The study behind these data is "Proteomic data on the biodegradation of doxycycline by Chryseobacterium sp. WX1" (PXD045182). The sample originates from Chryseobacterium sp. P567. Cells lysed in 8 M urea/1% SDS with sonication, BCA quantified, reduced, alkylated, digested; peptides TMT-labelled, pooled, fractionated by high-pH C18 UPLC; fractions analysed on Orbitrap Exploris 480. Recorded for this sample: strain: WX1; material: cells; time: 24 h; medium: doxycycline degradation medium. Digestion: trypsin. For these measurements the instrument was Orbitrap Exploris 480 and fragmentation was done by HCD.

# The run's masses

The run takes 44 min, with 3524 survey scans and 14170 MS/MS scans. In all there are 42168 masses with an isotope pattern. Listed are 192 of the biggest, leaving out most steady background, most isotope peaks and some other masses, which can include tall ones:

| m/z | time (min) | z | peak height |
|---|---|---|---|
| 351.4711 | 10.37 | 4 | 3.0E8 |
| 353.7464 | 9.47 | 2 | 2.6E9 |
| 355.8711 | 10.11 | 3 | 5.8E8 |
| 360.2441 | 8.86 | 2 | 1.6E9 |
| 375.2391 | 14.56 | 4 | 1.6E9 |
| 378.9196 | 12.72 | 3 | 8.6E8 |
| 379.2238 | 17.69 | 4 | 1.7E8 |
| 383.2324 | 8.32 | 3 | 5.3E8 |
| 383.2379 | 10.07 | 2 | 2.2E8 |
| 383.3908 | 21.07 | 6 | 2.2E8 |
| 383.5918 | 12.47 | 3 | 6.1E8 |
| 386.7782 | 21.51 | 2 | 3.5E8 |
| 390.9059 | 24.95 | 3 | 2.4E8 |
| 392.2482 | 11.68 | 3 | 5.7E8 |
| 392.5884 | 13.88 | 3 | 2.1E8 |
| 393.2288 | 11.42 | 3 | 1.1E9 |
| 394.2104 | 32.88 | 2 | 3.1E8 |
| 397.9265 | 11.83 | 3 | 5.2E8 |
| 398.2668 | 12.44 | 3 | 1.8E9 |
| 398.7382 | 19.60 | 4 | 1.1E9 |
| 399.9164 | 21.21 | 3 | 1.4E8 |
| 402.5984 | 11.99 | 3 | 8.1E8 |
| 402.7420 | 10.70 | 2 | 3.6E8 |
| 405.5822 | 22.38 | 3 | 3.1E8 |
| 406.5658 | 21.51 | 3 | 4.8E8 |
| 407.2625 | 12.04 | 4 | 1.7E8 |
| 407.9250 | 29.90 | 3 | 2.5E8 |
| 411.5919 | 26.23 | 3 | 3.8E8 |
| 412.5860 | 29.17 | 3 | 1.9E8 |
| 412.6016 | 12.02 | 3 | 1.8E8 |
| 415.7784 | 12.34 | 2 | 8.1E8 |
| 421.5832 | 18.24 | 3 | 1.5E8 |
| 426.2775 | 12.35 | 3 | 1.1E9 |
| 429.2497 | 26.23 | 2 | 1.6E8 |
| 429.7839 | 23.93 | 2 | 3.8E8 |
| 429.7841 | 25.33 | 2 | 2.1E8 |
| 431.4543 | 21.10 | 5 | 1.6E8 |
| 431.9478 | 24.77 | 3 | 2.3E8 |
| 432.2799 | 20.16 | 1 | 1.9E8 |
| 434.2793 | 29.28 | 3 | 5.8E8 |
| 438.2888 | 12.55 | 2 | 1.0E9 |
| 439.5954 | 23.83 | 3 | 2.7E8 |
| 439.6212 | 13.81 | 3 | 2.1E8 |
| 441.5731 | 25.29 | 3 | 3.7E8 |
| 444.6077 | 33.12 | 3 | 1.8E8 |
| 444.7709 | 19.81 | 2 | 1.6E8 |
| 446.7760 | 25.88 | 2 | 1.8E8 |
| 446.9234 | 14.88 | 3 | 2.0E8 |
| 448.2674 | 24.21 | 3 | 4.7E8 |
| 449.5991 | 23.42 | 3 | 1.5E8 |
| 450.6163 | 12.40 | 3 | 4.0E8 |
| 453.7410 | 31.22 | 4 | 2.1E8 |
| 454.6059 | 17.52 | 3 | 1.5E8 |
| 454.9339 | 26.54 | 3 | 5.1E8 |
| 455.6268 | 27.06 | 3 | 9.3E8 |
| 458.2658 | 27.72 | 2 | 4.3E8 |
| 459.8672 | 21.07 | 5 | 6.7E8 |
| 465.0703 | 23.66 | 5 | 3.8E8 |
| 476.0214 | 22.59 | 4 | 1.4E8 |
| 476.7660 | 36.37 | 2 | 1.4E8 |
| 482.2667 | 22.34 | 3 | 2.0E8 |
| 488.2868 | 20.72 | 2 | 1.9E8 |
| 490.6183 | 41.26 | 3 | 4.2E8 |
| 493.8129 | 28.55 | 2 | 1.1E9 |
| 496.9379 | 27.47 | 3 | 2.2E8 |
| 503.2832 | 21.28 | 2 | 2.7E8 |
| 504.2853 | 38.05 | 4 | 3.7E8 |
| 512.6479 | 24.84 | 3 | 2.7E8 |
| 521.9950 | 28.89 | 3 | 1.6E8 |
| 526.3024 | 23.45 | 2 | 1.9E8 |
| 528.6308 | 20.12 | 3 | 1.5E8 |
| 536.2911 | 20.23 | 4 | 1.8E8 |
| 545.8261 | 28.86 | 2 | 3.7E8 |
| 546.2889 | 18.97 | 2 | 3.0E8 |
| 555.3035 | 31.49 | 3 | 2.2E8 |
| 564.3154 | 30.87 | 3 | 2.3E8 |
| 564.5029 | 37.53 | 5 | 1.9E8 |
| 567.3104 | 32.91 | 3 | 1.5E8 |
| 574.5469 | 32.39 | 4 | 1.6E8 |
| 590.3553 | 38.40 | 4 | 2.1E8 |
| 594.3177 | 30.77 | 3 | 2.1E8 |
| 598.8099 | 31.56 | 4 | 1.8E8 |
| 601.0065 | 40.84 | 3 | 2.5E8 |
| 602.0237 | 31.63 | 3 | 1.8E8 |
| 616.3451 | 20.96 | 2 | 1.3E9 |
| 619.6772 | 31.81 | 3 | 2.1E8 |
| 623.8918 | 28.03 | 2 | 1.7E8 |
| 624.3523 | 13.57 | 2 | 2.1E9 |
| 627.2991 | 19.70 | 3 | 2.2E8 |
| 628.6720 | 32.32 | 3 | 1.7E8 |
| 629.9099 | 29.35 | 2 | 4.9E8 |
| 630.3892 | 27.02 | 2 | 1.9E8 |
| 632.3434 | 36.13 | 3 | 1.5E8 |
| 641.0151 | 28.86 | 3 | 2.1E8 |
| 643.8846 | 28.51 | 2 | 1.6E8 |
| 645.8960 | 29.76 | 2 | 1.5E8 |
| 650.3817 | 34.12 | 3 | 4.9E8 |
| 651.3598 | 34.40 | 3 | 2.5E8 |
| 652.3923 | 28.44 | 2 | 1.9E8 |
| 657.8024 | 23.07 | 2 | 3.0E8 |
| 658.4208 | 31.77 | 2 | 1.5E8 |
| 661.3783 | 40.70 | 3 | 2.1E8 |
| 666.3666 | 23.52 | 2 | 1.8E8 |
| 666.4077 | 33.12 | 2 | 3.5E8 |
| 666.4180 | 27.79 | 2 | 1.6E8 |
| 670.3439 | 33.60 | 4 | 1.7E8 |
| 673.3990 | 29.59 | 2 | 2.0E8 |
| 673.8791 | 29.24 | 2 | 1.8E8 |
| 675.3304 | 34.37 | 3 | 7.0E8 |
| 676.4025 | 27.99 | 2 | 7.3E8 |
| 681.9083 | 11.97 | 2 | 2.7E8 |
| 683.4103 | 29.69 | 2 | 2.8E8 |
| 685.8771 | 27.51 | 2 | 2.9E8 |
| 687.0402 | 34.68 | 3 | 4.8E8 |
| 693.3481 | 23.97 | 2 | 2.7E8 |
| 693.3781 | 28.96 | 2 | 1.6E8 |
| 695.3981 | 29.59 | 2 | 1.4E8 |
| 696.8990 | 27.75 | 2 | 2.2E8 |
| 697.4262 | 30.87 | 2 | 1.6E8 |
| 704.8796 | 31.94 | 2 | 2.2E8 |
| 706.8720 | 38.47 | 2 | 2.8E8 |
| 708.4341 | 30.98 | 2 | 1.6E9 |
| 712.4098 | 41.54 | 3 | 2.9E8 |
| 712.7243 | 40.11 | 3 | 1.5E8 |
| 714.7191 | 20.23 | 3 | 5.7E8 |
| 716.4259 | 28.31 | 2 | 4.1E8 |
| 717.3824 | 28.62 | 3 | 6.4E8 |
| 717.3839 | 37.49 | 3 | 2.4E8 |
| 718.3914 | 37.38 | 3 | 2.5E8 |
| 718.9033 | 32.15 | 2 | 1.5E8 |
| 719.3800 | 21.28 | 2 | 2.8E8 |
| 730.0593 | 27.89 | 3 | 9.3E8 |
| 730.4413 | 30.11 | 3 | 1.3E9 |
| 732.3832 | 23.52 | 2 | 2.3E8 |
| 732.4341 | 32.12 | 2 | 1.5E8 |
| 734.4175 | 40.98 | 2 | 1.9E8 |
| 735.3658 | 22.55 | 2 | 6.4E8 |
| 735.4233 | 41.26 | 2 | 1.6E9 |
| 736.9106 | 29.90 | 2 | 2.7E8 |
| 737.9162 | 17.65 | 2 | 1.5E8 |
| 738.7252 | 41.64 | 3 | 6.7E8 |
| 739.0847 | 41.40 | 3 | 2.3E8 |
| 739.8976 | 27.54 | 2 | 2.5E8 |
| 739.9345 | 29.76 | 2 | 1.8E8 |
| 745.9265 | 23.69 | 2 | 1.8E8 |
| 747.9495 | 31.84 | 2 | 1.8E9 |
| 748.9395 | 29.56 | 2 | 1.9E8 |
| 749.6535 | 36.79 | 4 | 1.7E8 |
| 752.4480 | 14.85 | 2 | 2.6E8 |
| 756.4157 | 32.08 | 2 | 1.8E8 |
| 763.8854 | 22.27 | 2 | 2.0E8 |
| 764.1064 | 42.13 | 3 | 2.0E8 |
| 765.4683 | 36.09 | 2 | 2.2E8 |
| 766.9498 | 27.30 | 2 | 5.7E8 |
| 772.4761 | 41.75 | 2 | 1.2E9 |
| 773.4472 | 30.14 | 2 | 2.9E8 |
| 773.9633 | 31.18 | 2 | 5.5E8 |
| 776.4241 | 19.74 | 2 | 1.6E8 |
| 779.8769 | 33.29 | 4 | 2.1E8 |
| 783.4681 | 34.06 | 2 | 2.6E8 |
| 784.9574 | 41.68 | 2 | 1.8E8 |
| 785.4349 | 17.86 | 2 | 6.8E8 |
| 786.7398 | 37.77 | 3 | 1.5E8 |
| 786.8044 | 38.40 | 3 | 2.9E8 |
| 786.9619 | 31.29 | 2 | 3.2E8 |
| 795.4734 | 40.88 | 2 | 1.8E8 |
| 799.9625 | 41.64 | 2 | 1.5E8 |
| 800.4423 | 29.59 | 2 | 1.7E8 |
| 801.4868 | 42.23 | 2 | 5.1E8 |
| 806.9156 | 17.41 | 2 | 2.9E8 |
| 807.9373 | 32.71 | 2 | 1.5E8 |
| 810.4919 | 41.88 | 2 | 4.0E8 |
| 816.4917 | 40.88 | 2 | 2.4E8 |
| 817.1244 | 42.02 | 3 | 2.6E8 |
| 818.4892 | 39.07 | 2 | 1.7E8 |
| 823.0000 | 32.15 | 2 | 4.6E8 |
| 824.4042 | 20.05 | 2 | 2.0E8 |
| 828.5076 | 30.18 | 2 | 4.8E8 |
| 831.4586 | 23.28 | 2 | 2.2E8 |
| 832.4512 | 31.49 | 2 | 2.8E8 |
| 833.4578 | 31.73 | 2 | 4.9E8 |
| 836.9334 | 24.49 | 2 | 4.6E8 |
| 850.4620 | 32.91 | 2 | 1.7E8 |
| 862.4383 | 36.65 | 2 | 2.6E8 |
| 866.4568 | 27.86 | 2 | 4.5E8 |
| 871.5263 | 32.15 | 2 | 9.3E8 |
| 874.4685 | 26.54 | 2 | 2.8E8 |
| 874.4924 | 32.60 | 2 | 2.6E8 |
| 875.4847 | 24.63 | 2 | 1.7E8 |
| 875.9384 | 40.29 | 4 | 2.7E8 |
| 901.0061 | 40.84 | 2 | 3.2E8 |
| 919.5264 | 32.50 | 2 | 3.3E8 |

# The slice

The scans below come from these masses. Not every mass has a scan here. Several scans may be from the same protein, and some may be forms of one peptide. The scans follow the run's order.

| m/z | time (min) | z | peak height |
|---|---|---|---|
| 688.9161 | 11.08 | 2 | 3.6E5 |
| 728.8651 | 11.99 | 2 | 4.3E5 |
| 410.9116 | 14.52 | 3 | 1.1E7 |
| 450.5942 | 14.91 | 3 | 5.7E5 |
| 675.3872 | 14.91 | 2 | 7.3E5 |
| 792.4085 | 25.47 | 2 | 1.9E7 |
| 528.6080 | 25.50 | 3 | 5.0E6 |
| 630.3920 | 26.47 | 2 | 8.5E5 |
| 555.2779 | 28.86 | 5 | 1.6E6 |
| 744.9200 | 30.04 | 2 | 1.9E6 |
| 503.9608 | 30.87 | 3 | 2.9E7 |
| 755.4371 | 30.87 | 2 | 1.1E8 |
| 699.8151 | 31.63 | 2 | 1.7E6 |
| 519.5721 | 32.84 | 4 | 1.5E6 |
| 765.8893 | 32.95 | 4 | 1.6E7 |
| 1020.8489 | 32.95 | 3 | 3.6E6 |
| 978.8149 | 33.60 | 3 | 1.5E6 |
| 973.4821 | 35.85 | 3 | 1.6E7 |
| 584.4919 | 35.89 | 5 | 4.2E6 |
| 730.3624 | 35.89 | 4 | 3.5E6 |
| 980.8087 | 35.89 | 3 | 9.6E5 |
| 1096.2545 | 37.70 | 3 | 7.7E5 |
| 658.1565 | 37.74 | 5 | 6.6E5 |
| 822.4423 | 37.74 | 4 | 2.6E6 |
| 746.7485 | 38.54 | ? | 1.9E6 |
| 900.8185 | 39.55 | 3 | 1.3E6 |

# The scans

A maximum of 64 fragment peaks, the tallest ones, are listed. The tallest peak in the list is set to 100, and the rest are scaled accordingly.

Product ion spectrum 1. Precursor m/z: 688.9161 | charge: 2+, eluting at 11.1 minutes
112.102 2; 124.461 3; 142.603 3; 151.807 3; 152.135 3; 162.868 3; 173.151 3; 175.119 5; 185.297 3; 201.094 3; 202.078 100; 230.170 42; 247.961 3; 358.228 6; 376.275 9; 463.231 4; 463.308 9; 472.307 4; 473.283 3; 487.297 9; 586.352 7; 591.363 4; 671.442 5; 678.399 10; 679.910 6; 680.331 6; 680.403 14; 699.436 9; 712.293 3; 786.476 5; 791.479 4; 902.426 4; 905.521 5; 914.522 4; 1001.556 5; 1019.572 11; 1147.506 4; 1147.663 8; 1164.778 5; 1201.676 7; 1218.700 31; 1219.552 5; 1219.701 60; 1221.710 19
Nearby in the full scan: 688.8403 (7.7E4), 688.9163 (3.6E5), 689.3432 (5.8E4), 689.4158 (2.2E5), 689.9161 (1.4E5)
Rank 1: K(tmt)NNLSQSK(tmt) [moderate, 80%]; alternatively (tmt)-KNNLSQSK(tmt) [very low, 15%]
Fragment matches (best match):
y1 376.275
y2 463.308
y3 591.363
y4 678.399
y5 791.479
y6 905.521
y7 1019.572
b2 472.307
b3 586.352
b4 699.436
b5 786.476
b6 914.522
b7 1001.556
a4 671.442
prec-H2O^2 679.910
prec-NH3^2 680.403
intact tag 230.170

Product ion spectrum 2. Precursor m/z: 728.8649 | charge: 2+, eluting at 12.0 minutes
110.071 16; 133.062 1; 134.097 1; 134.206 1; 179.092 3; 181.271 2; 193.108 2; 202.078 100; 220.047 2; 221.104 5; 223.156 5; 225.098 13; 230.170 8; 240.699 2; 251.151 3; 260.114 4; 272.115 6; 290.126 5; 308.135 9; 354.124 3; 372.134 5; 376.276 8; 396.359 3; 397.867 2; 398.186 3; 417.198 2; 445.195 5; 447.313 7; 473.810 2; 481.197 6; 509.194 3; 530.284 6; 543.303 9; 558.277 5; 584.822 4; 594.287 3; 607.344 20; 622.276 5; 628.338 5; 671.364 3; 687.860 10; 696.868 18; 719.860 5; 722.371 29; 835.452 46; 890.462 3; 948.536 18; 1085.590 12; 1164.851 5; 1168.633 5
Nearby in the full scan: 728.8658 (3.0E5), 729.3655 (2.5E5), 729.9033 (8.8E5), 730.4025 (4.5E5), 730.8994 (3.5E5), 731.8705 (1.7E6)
Rank 1: HSM(ox)HIIDC(cam)AK(tmt) [very high, 99%]
Fragment matches:
y1 376.276
y2 447.313
y3 607.344
y4 722.371
y5 835.452
y6 948.536
y7 1085.590
y7^2 543.303
b2 225.098
b3 372.134
b4 509.194
b5 622.276
y8-CH4SO 1168.633
b3-CH4SO 308.135
b3-H2O 354.124
b4-CH4SO 445.195
b5-CH4SO 558.277
b6-CH4SO 671.364
a4 481.197
prec-CH4SO^2 696.868
prec-H2O^2 719.860
int HI-CO 223.156
int HI 251.151
int M(ox)HI 398.186
imm H 110.071
intact tag 230.170

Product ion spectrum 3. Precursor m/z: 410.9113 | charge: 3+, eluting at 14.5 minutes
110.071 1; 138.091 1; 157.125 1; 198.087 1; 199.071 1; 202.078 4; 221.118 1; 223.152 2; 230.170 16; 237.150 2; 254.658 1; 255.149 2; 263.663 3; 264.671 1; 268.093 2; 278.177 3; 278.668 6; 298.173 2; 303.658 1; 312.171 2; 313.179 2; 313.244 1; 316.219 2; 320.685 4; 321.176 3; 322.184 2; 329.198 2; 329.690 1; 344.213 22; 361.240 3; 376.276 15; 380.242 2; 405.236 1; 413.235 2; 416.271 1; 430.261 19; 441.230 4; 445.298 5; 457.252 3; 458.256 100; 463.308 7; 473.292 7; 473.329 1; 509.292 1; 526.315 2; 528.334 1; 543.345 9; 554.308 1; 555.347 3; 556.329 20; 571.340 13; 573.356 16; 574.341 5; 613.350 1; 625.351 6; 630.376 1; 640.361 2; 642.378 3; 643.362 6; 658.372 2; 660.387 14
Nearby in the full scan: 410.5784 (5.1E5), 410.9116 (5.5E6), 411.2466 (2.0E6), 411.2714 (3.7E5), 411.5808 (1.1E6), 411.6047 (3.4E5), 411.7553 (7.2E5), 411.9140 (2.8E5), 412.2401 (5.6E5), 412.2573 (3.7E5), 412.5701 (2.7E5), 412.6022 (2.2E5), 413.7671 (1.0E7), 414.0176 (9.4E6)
Rank 1: (tmt)-NNLSQS(-h2o)K(tmt) [moderate, 75%]; alternatively (tmt)-NNLS(-h2o)QSK(tmt) [very low, 5%]
Fragment matches (best match):
y1 376.276
y2 445.298
y2^2 223.152
y3 573.356
y4 660.387
b1 344.213
b2 458.256
b3 571.340
b4 658.372
y3-H2O 555.347
y3-NH3 556.329
y3-H2O^2 278.177
y3-NH3^2 278.668
y4-H2O 642.378
y4-NH3 643.362
y4-NH3^2 322.184
b2-NH3 441.230
b3-NH3 554.308
b4-H2O 640.361
a1 316.219
a2 430.261
a3 543.345
a4 630.376
prec-NH3^3 405.236
int QS(-h2o) 198.087
intact tag 230.170

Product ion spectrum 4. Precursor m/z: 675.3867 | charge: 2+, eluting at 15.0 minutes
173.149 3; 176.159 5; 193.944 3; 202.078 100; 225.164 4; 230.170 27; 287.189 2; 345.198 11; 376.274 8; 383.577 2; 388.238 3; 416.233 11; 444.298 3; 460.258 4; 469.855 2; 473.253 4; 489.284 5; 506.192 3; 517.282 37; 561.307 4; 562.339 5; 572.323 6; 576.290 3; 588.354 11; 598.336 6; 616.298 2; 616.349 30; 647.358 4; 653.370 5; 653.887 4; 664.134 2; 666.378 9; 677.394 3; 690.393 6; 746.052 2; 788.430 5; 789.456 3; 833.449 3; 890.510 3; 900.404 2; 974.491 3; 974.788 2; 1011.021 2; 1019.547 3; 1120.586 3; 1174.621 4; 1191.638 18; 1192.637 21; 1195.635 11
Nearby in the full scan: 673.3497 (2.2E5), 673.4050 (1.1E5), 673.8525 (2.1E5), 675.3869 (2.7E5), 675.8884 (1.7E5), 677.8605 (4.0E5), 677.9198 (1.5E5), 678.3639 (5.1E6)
Rank 1: (tmt)-TETVQGEK(tmt) [high, 90%]
Fragment matches:
y1 376.274
y3 562.339
y4 690.393
y5 789.456
y6 890.510
y7 1019.547
b2 460.258
b3 561.307
b5 788.430
b7 974.491
prec-H2O^2 666.378
intact tag 230.170

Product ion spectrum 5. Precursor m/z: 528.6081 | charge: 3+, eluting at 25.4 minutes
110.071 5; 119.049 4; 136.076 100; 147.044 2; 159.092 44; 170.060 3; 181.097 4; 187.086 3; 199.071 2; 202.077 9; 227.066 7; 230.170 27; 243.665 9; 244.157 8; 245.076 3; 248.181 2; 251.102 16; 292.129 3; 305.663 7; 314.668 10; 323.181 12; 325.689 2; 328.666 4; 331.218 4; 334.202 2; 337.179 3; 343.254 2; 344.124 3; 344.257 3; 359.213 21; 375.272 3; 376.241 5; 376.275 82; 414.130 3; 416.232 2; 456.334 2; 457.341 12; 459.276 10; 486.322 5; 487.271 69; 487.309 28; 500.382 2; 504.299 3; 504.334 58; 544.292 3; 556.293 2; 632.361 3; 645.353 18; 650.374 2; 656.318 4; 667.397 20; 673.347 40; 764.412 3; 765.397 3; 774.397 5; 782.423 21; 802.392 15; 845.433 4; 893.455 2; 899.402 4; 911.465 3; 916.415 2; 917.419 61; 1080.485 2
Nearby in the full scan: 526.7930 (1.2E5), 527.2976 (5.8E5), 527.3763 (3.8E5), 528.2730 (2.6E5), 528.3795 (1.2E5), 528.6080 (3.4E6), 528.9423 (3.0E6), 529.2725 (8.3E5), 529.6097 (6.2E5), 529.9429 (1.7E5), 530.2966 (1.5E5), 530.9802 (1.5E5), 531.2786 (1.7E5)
Rank 1: (tmt)-EQWEDYQK(tmt) [very high, 99%]
Fragment matches:
y1 376.275
y2 504.334
y3 667.397
y3^2 334.202
y4 782.423
y5 911.465
b1 359.213
b2 487.271
b3 673.347
b4 802.392
b5 917.419
b6 1080.485
y2-H2O 486.322
y2-NH3 487.309
y2-NH3^2 244.157
y3-NH3 650.374
y3-NH3^2 325.689
y4-H2O 764.412
y4-NH3 765.397
y5-H2O 893.455
b3-NH3 656.318
b5-H2O 899.402
a1 331.218
a2 459.276
a3 645.353
a4 774.397
int ED-H2O 227.066
int ED 245.076
int YQ 292.129
imm Y 136.076
imm W 159.092
intact tag 230.170

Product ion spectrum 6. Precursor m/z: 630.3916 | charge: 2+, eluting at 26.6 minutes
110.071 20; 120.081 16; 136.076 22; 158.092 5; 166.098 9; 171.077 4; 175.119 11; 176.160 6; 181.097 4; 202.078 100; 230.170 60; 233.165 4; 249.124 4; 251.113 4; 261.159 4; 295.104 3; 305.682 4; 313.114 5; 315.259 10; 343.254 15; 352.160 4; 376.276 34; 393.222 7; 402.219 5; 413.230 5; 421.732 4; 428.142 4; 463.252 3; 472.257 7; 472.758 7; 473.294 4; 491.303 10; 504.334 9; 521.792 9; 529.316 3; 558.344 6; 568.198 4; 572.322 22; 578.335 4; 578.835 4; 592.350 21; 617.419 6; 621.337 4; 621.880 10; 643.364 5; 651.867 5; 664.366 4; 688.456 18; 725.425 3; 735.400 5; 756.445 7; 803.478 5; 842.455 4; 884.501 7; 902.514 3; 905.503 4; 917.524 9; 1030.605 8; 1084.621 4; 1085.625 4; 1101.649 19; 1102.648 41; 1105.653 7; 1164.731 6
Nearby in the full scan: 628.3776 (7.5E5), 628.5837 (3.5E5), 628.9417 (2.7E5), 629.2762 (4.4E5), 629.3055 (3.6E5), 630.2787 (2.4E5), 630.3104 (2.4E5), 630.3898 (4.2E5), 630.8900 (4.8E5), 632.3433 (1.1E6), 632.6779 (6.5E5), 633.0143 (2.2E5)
Rank 1: (tmt)-LNDALQK(tmt) [high, 95%]
Fragment matches:
y1 376.276
y2 504.334
y3 617.419
y4 688.456
y5 803.478
y6 917.524
b1 343.254
b3 572.322
b4 643.364
b5 756.445
b6 884.501
a1 315.259
prec-NH3^2 621.880
intact tag 230.170

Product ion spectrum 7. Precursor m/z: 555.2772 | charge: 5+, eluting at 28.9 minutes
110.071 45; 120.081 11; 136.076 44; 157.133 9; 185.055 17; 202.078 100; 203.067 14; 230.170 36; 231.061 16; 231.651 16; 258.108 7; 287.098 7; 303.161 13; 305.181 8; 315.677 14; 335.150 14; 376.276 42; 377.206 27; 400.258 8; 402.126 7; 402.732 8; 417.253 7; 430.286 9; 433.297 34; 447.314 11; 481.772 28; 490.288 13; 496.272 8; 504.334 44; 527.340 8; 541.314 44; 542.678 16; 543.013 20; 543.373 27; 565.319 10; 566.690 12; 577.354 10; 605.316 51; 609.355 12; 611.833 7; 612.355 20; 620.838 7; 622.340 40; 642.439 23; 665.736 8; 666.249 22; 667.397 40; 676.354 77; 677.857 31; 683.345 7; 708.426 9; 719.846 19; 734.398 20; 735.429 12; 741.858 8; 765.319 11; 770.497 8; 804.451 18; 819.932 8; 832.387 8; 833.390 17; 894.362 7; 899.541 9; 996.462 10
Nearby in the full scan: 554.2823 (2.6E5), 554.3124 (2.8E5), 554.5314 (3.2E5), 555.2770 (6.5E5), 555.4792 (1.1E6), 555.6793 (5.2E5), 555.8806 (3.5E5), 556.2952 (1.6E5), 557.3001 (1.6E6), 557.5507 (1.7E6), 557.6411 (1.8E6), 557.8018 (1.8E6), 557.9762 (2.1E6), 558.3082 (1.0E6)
Rank 1: (tmt)-M(ox)IDALDDDGNLNEHGLHYAGK(tmt) [very high, 99%]
Fragment matches:
y1 376.276
y2 433.297
y3 504.334
y4 667.397
y5 804.451
y5^2 402.732
y9^2 620.838
y10^2 677.857
y11^2 734.398
y13^2 819.932
b1 377.206
b2 490.288
b3 605.316
b4 676.354
y9-H2O^2 611.833
b3-CH4SO 541.314
b4-CH4SO 612.355
int DD-CO 203.067
int DD 231.061
int DGN 287.098
int DDGN 402.126
imm H 110.071
imm Y 136.076
intact tag 230.170

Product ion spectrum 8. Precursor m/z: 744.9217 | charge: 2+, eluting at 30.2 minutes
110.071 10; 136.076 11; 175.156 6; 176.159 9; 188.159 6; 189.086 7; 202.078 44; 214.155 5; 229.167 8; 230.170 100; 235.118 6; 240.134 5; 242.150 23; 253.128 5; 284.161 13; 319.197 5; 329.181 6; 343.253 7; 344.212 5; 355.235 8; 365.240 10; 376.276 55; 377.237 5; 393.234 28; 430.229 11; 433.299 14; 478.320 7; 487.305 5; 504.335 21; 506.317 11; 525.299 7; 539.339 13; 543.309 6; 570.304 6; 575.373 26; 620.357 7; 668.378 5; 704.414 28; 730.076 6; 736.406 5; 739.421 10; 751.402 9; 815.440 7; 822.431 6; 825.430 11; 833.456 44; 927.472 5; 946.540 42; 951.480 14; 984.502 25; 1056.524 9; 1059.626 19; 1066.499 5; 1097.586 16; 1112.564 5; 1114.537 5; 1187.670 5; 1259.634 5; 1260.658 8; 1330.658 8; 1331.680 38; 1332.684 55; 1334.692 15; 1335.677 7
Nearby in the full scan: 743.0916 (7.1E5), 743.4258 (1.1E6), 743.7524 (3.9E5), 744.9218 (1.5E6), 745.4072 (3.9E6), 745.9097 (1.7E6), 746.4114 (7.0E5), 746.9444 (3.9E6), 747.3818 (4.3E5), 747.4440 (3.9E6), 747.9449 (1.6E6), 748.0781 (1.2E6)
Rank 1: TSIQLLEEAQK(tmt) [high, 90%]
Fragment matches:
y1 376.276
y2 504.335
y3 575.373
y4 704.414
y5 833.456
y6 946.540
y7 1059.626
b2 189.086
b4 430.229
b5 543.309
y2-NH3 487.305
y5-H2O 815.440
b3-H2O 284.161
b5-H2O 525.299
prec-NH3^2 736.406
int SIQ 329.181
int IQL 355.235
intact tag 230.170

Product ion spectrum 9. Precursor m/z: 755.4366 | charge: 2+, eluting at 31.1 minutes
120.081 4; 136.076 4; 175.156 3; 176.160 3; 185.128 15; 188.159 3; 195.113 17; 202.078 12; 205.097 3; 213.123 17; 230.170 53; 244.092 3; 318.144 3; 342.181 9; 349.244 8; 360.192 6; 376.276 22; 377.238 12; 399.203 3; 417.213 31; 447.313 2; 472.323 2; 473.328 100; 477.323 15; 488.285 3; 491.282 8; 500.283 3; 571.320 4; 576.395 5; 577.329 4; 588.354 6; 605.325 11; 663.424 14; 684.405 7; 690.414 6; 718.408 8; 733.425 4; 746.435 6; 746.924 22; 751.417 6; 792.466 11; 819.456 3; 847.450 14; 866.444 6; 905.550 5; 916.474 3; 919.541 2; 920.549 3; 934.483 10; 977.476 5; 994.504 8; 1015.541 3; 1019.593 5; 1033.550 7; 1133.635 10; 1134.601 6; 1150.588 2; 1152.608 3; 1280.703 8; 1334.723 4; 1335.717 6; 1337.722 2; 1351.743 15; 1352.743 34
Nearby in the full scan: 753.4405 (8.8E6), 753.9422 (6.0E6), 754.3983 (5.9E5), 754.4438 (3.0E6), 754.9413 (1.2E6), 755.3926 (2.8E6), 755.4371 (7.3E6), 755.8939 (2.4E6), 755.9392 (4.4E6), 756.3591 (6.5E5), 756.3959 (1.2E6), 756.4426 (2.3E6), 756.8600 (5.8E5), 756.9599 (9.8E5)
Rank 1: (tmt)-FNNLESVTK(tmt) [very high, 99%]
Fragment matches:
y1 376.276
y2 477.323
y3 576.395
y4 663.424
y5 792.466
y6 905.550
y7 1019.593
y8 1133.635
b1 377.238
b2 491.282
b3 605.325
b4 718.408
b5 847.450
b6 934.483
b7 1033.550
b8 1134.601
b6-H2O 916.474
b7-H2O 1015.541
a1 349.244
a3 577.329
a4 690.414
a5 819.456
prec-H2O^2 746.435
prec-NH3^2 746.924
imm F 120.081
intact tag 230.170

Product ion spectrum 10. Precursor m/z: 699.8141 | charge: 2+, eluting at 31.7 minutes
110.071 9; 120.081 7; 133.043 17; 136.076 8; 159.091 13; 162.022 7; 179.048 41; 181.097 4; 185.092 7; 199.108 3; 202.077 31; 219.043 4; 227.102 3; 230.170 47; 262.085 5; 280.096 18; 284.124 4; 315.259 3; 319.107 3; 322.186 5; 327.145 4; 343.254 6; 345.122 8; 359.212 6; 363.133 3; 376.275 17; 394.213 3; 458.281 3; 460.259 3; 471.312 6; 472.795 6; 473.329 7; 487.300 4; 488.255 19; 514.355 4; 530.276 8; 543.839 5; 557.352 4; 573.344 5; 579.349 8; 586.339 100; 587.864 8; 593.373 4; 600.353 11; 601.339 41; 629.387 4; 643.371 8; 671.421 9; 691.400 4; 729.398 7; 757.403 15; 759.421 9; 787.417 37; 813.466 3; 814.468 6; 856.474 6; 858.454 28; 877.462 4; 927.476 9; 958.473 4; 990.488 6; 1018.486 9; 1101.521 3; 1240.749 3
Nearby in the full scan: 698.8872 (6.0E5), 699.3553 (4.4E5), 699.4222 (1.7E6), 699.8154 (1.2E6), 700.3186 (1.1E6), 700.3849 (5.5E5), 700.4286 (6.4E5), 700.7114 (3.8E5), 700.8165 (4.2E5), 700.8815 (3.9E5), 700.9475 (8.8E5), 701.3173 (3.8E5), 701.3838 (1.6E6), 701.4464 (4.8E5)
Rank 1: (tmt)-EELWAC(cam)TTC(cam) [very high, 99%]
Fragment matches:
y1 179.048
y2 280.096
b1 359.212
b2 488.255
b3 601.339
b4 787.417
b5 858.454
b6 1018.486
y2-H2O 262.085
y3-H2O 363.133
b7-H2O 1101.521
a2 460.259
a3 573.344
a4 759.421
a6 990.488
imm C(cam) 133.043
imm W 159.091
intact tag 230.170

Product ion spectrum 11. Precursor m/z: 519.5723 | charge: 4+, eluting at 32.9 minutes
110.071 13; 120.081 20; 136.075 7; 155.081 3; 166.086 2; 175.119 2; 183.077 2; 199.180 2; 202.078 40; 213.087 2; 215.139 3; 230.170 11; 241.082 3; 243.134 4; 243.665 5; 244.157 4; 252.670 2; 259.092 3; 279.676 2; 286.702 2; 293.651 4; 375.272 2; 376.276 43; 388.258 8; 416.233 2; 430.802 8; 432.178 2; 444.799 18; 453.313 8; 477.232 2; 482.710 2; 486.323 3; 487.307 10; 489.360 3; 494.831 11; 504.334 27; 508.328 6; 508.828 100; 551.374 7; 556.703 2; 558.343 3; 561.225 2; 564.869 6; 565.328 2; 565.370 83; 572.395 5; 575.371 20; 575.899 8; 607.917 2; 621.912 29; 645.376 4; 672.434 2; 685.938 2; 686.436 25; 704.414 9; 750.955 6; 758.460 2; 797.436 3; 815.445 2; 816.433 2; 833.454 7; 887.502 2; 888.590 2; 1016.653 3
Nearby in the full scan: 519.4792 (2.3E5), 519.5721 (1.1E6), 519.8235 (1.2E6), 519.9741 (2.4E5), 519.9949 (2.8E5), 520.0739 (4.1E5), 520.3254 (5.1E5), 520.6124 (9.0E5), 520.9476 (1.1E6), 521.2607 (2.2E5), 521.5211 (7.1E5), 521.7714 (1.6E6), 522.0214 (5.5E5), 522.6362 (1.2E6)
Against scan 8, this peptide measures about 586.43 Da heavier. The peaks in common include scan 8's y1, y2, y3, y4 and y5. Moved by the same mass: scan 8's b4 to 1016.653 (b5 here).
Rank 1: (tmt)-K(tmt)TSIQLLEEAQK(tmt) [very high, 99%]
Fragment matches:
y1 376.276
y2 504.334
y2^2 252.670
y3 575.371
y4 704.414
y5 833.454
b3^2 388.258
b4 888.590
b4^2 444.799
b5 1016.653
b5^2 508.828
b6^2 565.370
b7^2 621.912
b8^2 686.436
b9^2 750.955
y2-H2O 486.323
y2-NH3 487.307
y2-NH3^2 244.157
y3-NH3 558.343
y3-NH3^2 279.676
y5-H2O 815.445
y5-NH3 816.433
int LE-CO 215.139
int EE-H2O 241.082
int LE 243.134
int EE 259.092
intact tag 230.170

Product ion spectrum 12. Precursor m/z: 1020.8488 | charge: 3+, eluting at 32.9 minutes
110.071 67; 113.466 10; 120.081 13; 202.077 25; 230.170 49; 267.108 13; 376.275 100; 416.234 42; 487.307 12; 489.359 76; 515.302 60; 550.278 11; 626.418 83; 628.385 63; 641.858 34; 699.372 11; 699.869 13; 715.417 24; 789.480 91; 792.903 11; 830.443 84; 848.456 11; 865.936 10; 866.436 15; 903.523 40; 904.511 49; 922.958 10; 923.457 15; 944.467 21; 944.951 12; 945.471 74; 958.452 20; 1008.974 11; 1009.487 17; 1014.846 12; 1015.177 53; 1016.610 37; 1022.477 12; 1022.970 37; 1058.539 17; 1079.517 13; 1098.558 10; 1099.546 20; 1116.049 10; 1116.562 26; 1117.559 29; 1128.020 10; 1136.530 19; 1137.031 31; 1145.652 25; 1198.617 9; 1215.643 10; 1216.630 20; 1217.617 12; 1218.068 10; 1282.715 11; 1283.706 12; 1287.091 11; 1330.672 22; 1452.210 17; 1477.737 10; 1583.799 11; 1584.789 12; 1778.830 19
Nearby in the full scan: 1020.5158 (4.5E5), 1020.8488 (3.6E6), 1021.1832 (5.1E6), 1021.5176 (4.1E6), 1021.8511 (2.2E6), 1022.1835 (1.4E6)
Rank 1: (tmt)-GEVLSDN(deam)ATVNFGEDHELNYHLK(tmt) [very high, 99%]
Fragment matches:
y1 376.275
y2 489.359
y3 626.418
y4 789.480
y5 903.523
y6 1016.610
y7 1145.652
y8 1282.715
y8^2 641.858
y9^2 699.372
y11 1583.799
y12^2 865.936
y13^2 922.958
y16^2 1058.539
y17^2 1116.049
b2 416.234
b3 515.302
b4 628.385
b5 715.417
b6 830.443
b7 945.471
b9 1117.559
b10 1216.630
b11 1330.672
b12 1477.737
b15 1778.830
b16^2 958.452
b17^2 1022.970
b18^2 1079.517
b19^2 1136.530
b20^2 1218.068
b9-H2O 1099.546
b10-H2O 1198.617
b19-NH3^2 1128.020
a3 487.307
prec-H2O^3 1014.846
prec-NH3^3 1015.177
int HE 267.108
imm H 110.071
imm F 120.081
intact tag 230.170
y9^2 13C 699.869
y12^2 13C 866.436
y13^2 13C 923.457
b19^2 13C 1137.031
y11 13C 1584.789

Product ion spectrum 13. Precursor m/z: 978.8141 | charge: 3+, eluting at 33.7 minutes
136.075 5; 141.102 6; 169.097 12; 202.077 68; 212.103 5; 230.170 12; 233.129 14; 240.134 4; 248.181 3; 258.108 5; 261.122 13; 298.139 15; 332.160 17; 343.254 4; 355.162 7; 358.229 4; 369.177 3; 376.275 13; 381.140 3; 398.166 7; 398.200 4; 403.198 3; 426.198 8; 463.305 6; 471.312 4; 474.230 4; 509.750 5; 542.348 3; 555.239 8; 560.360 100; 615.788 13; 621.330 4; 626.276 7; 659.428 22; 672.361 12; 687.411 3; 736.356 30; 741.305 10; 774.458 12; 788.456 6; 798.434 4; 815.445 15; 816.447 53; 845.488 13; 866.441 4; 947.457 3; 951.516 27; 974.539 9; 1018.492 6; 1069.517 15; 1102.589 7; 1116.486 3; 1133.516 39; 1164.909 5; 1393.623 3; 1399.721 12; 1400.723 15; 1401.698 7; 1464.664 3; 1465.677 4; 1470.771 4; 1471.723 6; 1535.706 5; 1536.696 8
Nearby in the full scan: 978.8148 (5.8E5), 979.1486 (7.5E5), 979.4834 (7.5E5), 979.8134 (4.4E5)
Rank 1: (tmt)-LMM(ox)DPNADPYAAPAEGAEADVPSK(tmt) [low, 50%]; alternatively (tmt)-LM(ox)MDPNADPYAAPAEGAEADVPSK(tmt) [low, 45%]
Fragment matches (best match):
y1 376.275
y2 463.305
y3 560.360
y4 659.428
y5 774.458
y6 845.488
y7 974.539
y9 1102.589
y12 1399.721
y13 1470.771
b1 343.254
b3 621.330
b4 736.356
b6 947.457
b7 1018.492
b8 1133.516
b10 1393.623
b11 1464.664
b12 1535.706
y3-H2O 542.348
b4-CH4SO 672.361
b8-CH4SO 1069.517
b8-NH3 1116.486
int AP-CO 141.102
int AP 169.097
int PN 212.103
int PY-CO 233.129
int AAP 240.134
int AEG 258.108
int PY 261.122
int PAE 298.139
int PYA 332.160
int PAEG 355.162
int APAE 369.177
int DPNA 398.166
int PYAA 403.198
int PAEGA 426.198
int PAEGAE 555.239
imm Y 136.075
intact tag 230.170
y12 13C 1400.723
b11 13C 1465.677
b12 13C 1536.696

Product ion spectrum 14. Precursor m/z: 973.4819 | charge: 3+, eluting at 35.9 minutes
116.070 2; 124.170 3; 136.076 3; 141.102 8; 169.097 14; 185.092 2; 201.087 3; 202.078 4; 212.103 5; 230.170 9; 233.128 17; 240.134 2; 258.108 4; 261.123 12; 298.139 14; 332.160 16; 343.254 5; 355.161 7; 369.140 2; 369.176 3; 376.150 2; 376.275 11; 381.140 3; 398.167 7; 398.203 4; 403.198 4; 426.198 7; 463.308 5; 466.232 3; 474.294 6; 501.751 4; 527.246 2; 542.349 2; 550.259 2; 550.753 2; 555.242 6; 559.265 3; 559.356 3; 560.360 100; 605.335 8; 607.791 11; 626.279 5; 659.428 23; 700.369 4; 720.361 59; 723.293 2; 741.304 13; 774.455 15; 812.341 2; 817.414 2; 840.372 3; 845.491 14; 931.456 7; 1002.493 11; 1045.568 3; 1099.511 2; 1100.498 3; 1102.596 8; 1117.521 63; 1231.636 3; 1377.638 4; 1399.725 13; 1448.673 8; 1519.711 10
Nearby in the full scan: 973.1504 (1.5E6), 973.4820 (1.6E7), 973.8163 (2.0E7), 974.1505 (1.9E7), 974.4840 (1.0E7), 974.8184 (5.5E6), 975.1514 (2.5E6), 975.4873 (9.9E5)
Rank 1: (tmt)-LMMDPNADPYAAPAEGAEADVPSK(tmt) [very high, 99%]
Fragment matches:
y1 376.275
y2 463.308
y3 560.360
y4 659.428
y5 774.455
y6 845.491
y8 1045.568
y9 1102.596
y10 1231.636
y12 1399.725
y12^2 700.369
b1 343.254
b2 474.294
b3 605.335
b4 720.361
b5 817.414
b6 931.456
b7 1002.493
b8 1117.521
b10 1377.638
b11 1448.673
b12 1519.711
y3-H2O 542.349
b8-H2O 1099.511
b8-NH3 1100.498
int AP-CO 141.102
int AP 169.097
int PS 185.092
int AE 201.087
int PN 212.103
int PY-CO 233.128
int AAP 240.134
int AEG 258.108
int PY 261.123
int PAE 298.139
int PYA 332.160
int PAEG 355.161
int APAE 369.176
int DPY 376.150
int DPNA 398.167
int PYAA 403.198
int PAEGA 426.198
int PAEGAE 555.242
imm Y 136.076
intact tag 230.170

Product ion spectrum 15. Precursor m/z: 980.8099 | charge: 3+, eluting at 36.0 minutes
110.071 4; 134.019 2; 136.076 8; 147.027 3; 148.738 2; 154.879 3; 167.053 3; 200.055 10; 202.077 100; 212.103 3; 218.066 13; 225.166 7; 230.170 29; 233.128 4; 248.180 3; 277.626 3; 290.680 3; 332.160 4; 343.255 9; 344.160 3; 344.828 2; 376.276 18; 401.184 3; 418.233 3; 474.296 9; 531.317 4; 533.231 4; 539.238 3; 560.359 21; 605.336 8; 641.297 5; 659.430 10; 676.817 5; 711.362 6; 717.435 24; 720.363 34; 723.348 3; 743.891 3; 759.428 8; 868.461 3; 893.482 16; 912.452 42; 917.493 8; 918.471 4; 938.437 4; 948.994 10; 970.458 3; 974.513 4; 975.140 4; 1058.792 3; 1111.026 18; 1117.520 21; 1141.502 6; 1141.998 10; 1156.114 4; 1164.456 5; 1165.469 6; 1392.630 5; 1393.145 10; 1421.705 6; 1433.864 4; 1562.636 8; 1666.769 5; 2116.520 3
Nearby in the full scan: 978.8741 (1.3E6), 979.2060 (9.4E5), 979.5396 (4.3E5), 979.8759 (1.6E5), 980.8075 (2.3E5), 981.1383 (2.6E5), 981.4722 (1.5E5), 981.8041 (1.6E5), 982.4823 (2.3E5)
Rank 1: (tmt)-LMMDPNADPYAAPAEGAEADVPSK(tmt), carrying a sodium ion in place of a proton (+21.982 Da) at an undetermined site [low, 40%]
Fragment matches:
y1 376.276
y3 560.359
y4 659.430
y12 1421.705
y12^2 711.362
y16^2 912.452
y20^2 1111.026
b1 343.255
b2 474.296
b3 605.336
b4 720.363
b8 1117.520
prec-NH3^3 975.140
int PYA 332.160
imm Y 136.076
intact tag 230.170

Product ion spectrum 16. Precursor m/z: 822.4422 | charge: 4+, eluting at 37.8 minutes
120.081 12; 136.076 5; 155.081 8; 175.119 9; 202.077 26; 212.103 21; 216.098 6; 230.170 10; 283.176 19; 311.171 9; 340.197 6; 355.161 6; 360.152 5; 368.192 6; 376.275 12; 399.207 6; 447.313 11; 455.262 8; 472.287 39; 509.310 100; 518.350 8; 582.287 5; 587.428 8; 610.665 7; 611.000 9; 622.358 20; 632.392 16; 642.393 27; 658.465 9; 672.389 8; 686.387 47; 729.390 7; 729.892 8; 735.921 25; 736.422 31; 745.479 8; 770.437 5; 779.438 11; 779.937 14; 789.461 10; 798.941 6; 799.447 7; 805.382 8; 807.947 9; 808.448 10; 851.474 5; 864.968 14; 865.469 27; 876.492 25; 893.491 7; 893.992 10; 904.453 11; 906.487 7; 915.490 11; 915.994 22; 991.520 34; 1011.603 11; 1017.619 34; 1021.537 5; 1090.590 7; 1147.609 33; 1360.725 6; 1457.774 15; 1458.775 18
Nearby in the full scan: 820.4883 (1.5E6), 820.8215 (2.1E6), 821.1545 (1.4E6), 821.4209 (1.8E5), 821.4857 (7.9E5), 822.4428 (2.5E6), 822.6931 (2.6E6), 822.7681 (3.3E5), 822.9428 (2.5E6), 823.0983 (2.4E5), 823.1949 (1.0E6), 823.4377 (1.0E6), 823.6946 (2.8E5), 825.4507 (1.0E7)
Rank 1: (tmt)-K(tmt)APFDPEQVSGNTPGGVGVDSFGLPVTR [very high, 99%]
Fragment matches:
y1 175.119
y4 472.287
y6 642.393
y7 789.461
y8 876.492
y9 991.520
y10 1090.590
y11 1147.609
y14 1360.725
y15 1457.774
y15^2 729.390
b1 587.428
b2 658.465
b5 1017.619
b5^2 509.310
b7^2 622.358
b8^2 686.387
b9^2 735.921
b10^2 779.438
b11^2 807.947
b12^2 864.968
b13^2 915.490
y4-NH3 455.262
b10-H2O^2 770.437
b11-H2O^2 798.941
b13-H2O^2 906.487
int PG 155.081
int PGG 212.103
int NT 216.098
int PGGV 311.171
int PEQ 355.161
int SGNT 360.152
int PGGVG 368.192
imm F 120.081
intact tag 230.170
y15^2 13C 729.892
b9^2 13C 736.422
b10^2 13C 779.937
b11-H2O^2 13C 799.447
b11^2 13C 808.448
b12^2 13C 865.469
b13^2 13C 915.994
y15 13C 1458.775

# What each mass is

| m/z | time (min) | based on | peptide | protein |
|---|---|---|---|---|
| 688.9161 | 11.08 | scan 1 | K(tmt)NNLSQSK(tmt) (site uncertain) | rplU |
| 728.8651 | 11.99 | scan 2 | HSM(ox)HIIDC(cam)AK(tmt) | fsa |
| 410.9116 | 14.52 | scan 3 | (tmt)-NNLSQS(-h2o)K(tmt) (site uncertain) | rplU |
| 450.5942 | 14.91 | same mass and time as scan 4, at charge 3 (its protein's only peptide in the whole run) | (tmt)-TETVQGEK(tmt) | Histidine kinase (A0AAD1DXX6) (rests on one peptide) |
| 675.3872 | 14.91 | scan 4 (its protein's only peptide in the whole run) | (tmt)-TETVQGEK(tmt) | Histidine kinase (A0AAD1DXX6) (rests on one peptide) |
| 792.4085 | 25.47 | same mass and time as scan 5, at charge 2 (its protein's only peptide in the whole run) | (tmt)-EQWEDYQK(tmt) | DUF255 domain-containing protein (A0A411DPU8) (rests on one peptide) |
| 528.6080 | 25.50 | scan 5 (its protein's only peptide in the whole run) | (tmt)-EQWEDYQK(tmt) | DUF255 domain-containing protein (A0A411DPU8) (rests on one peptide) |
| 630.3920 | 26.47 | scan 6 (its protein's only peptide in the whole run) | (tmt)-LNDALQK(tmt) | Uncharacterized protein (A0A411DKC6) (rests on one peptide) |
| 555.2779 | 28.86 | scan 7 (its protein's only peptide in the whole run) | (tmt)-M(ox)IDALDDDGNLNEHGLHYAGK(tmt) | valS (rests on one peptide) |
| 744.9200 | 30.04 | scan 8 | TSIQLLEEAQK(tmt) | lon |
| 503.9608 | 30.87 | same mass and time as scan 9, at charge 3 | (tmt)-FNNLESVTK(tmt) | (Fe-S)-binding protein (A0A411DP28) |
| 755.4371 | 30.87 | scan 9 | (tmt)-FNNLESVTK(tmt) | (Fe-S)-binding protein (A0A411DP28) |
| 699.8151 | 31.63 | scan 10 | (tmt)-EELWAC(cam)TTC(cam) | (Fe-S)-binding protein (A0A411DP28) |
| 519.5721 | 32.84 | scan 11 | (tmt)-K(tmt)TSIQLLEEAQK(tmt) | lon |
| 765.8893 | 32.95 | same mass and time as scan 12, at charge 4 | (tmt)-GEVLSDN(deam)ATVNFGEDHELNYHLK(tmt) | rplU |
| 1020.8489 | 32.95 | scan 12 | (tmt)-GEVLSDN(deam)ATVNFGEDHELNYHLK(tmt) | rplU |
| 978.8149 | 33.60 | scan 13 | (tmt)-LMM(ox)DPNADPYAAPAEGAEADVPSK(tmt) (site uncertain) | (Fe-S)-binding protein (A0A411DP28) |
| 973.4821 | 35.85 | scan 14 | (tmt)-LMMDPNADPYAAPAEGAEADVPSK(tmt) | (Fe-S)-binding protein (A0A411DP28) |
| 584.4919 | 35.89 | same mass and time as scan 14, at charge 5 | (tmt)-LMMDPNADPYAAPAEGAEADVPSK(tmt) | (Fe-S)-binding protein (A0A411DP28) |
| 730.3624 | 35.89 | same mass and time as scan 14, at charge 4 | (tmt)-LMMDPNADPYAAPAEGAEADVPSK(tmt) | (Fe-S)-binding protein (A0A411DP28) |
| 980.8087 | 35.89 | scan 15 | (tmt)-LMMDPNADPYAAPAEGAEADVPSK(tmt), carrying a sodium ion in place of a proton (+21.982 Da) at an undetermined site (only a guess) | (Fe-S)-binding protein (A0A411DP28), if the peptide is right |
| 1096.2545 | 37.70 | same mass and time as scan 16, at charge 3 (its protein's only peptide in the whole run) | (tmt)-K(tmt)APFDPEQVSGNTPGGVGVDSFGLPVTR | SusC/RagA family TonB-linked outer membrane protein (A0A411DRF0) (rests on one peptide) |
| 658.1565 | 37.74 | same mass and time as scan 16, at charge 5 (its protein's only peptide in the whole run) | (tmt)-K(tmt)APFDPEQVSGNTPGGVGVDSFGLPVTR | SusC/RagA family TonB-linked outer membrane protein (A0A411DRF0) (rests on one peptide) |
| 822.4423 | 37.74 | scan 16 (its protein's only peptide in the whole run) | (tmt)-K(tmt)APFDPEQVSGNTPGGVGVDSFGLPVTR | SusC/RagA family TonB-linked outer membrane protein (A0A411DRF0) (rests on one peptide) |
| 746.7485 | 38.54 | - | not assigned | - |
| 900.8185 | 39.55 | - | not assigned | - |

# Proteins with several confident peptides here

- Scans 1, 3 and 12: 3 peptides of Large ribosomal subunit protein bL21 (rplU, A0A411DPG2, Chryseobacterium indologenes). These scans cover residues 119-149 of its 192 residues.
- Scans 8 and 11: 2 peptides of Lon protease (lon, A0A411DP11, Chryseobacterium indologenes). These scans cover residues 64-75 of its 801 residues.
- Scans 9, 10, 13 and 14: 3 peptides of (Fe-S)-binding protein (EU348_13325, A0A411DP28, Chryseobacterium indologenes). These scans cover residues 259-267, 271-294 and 374-382 of its 445 residues. Scan 15 may belong here too.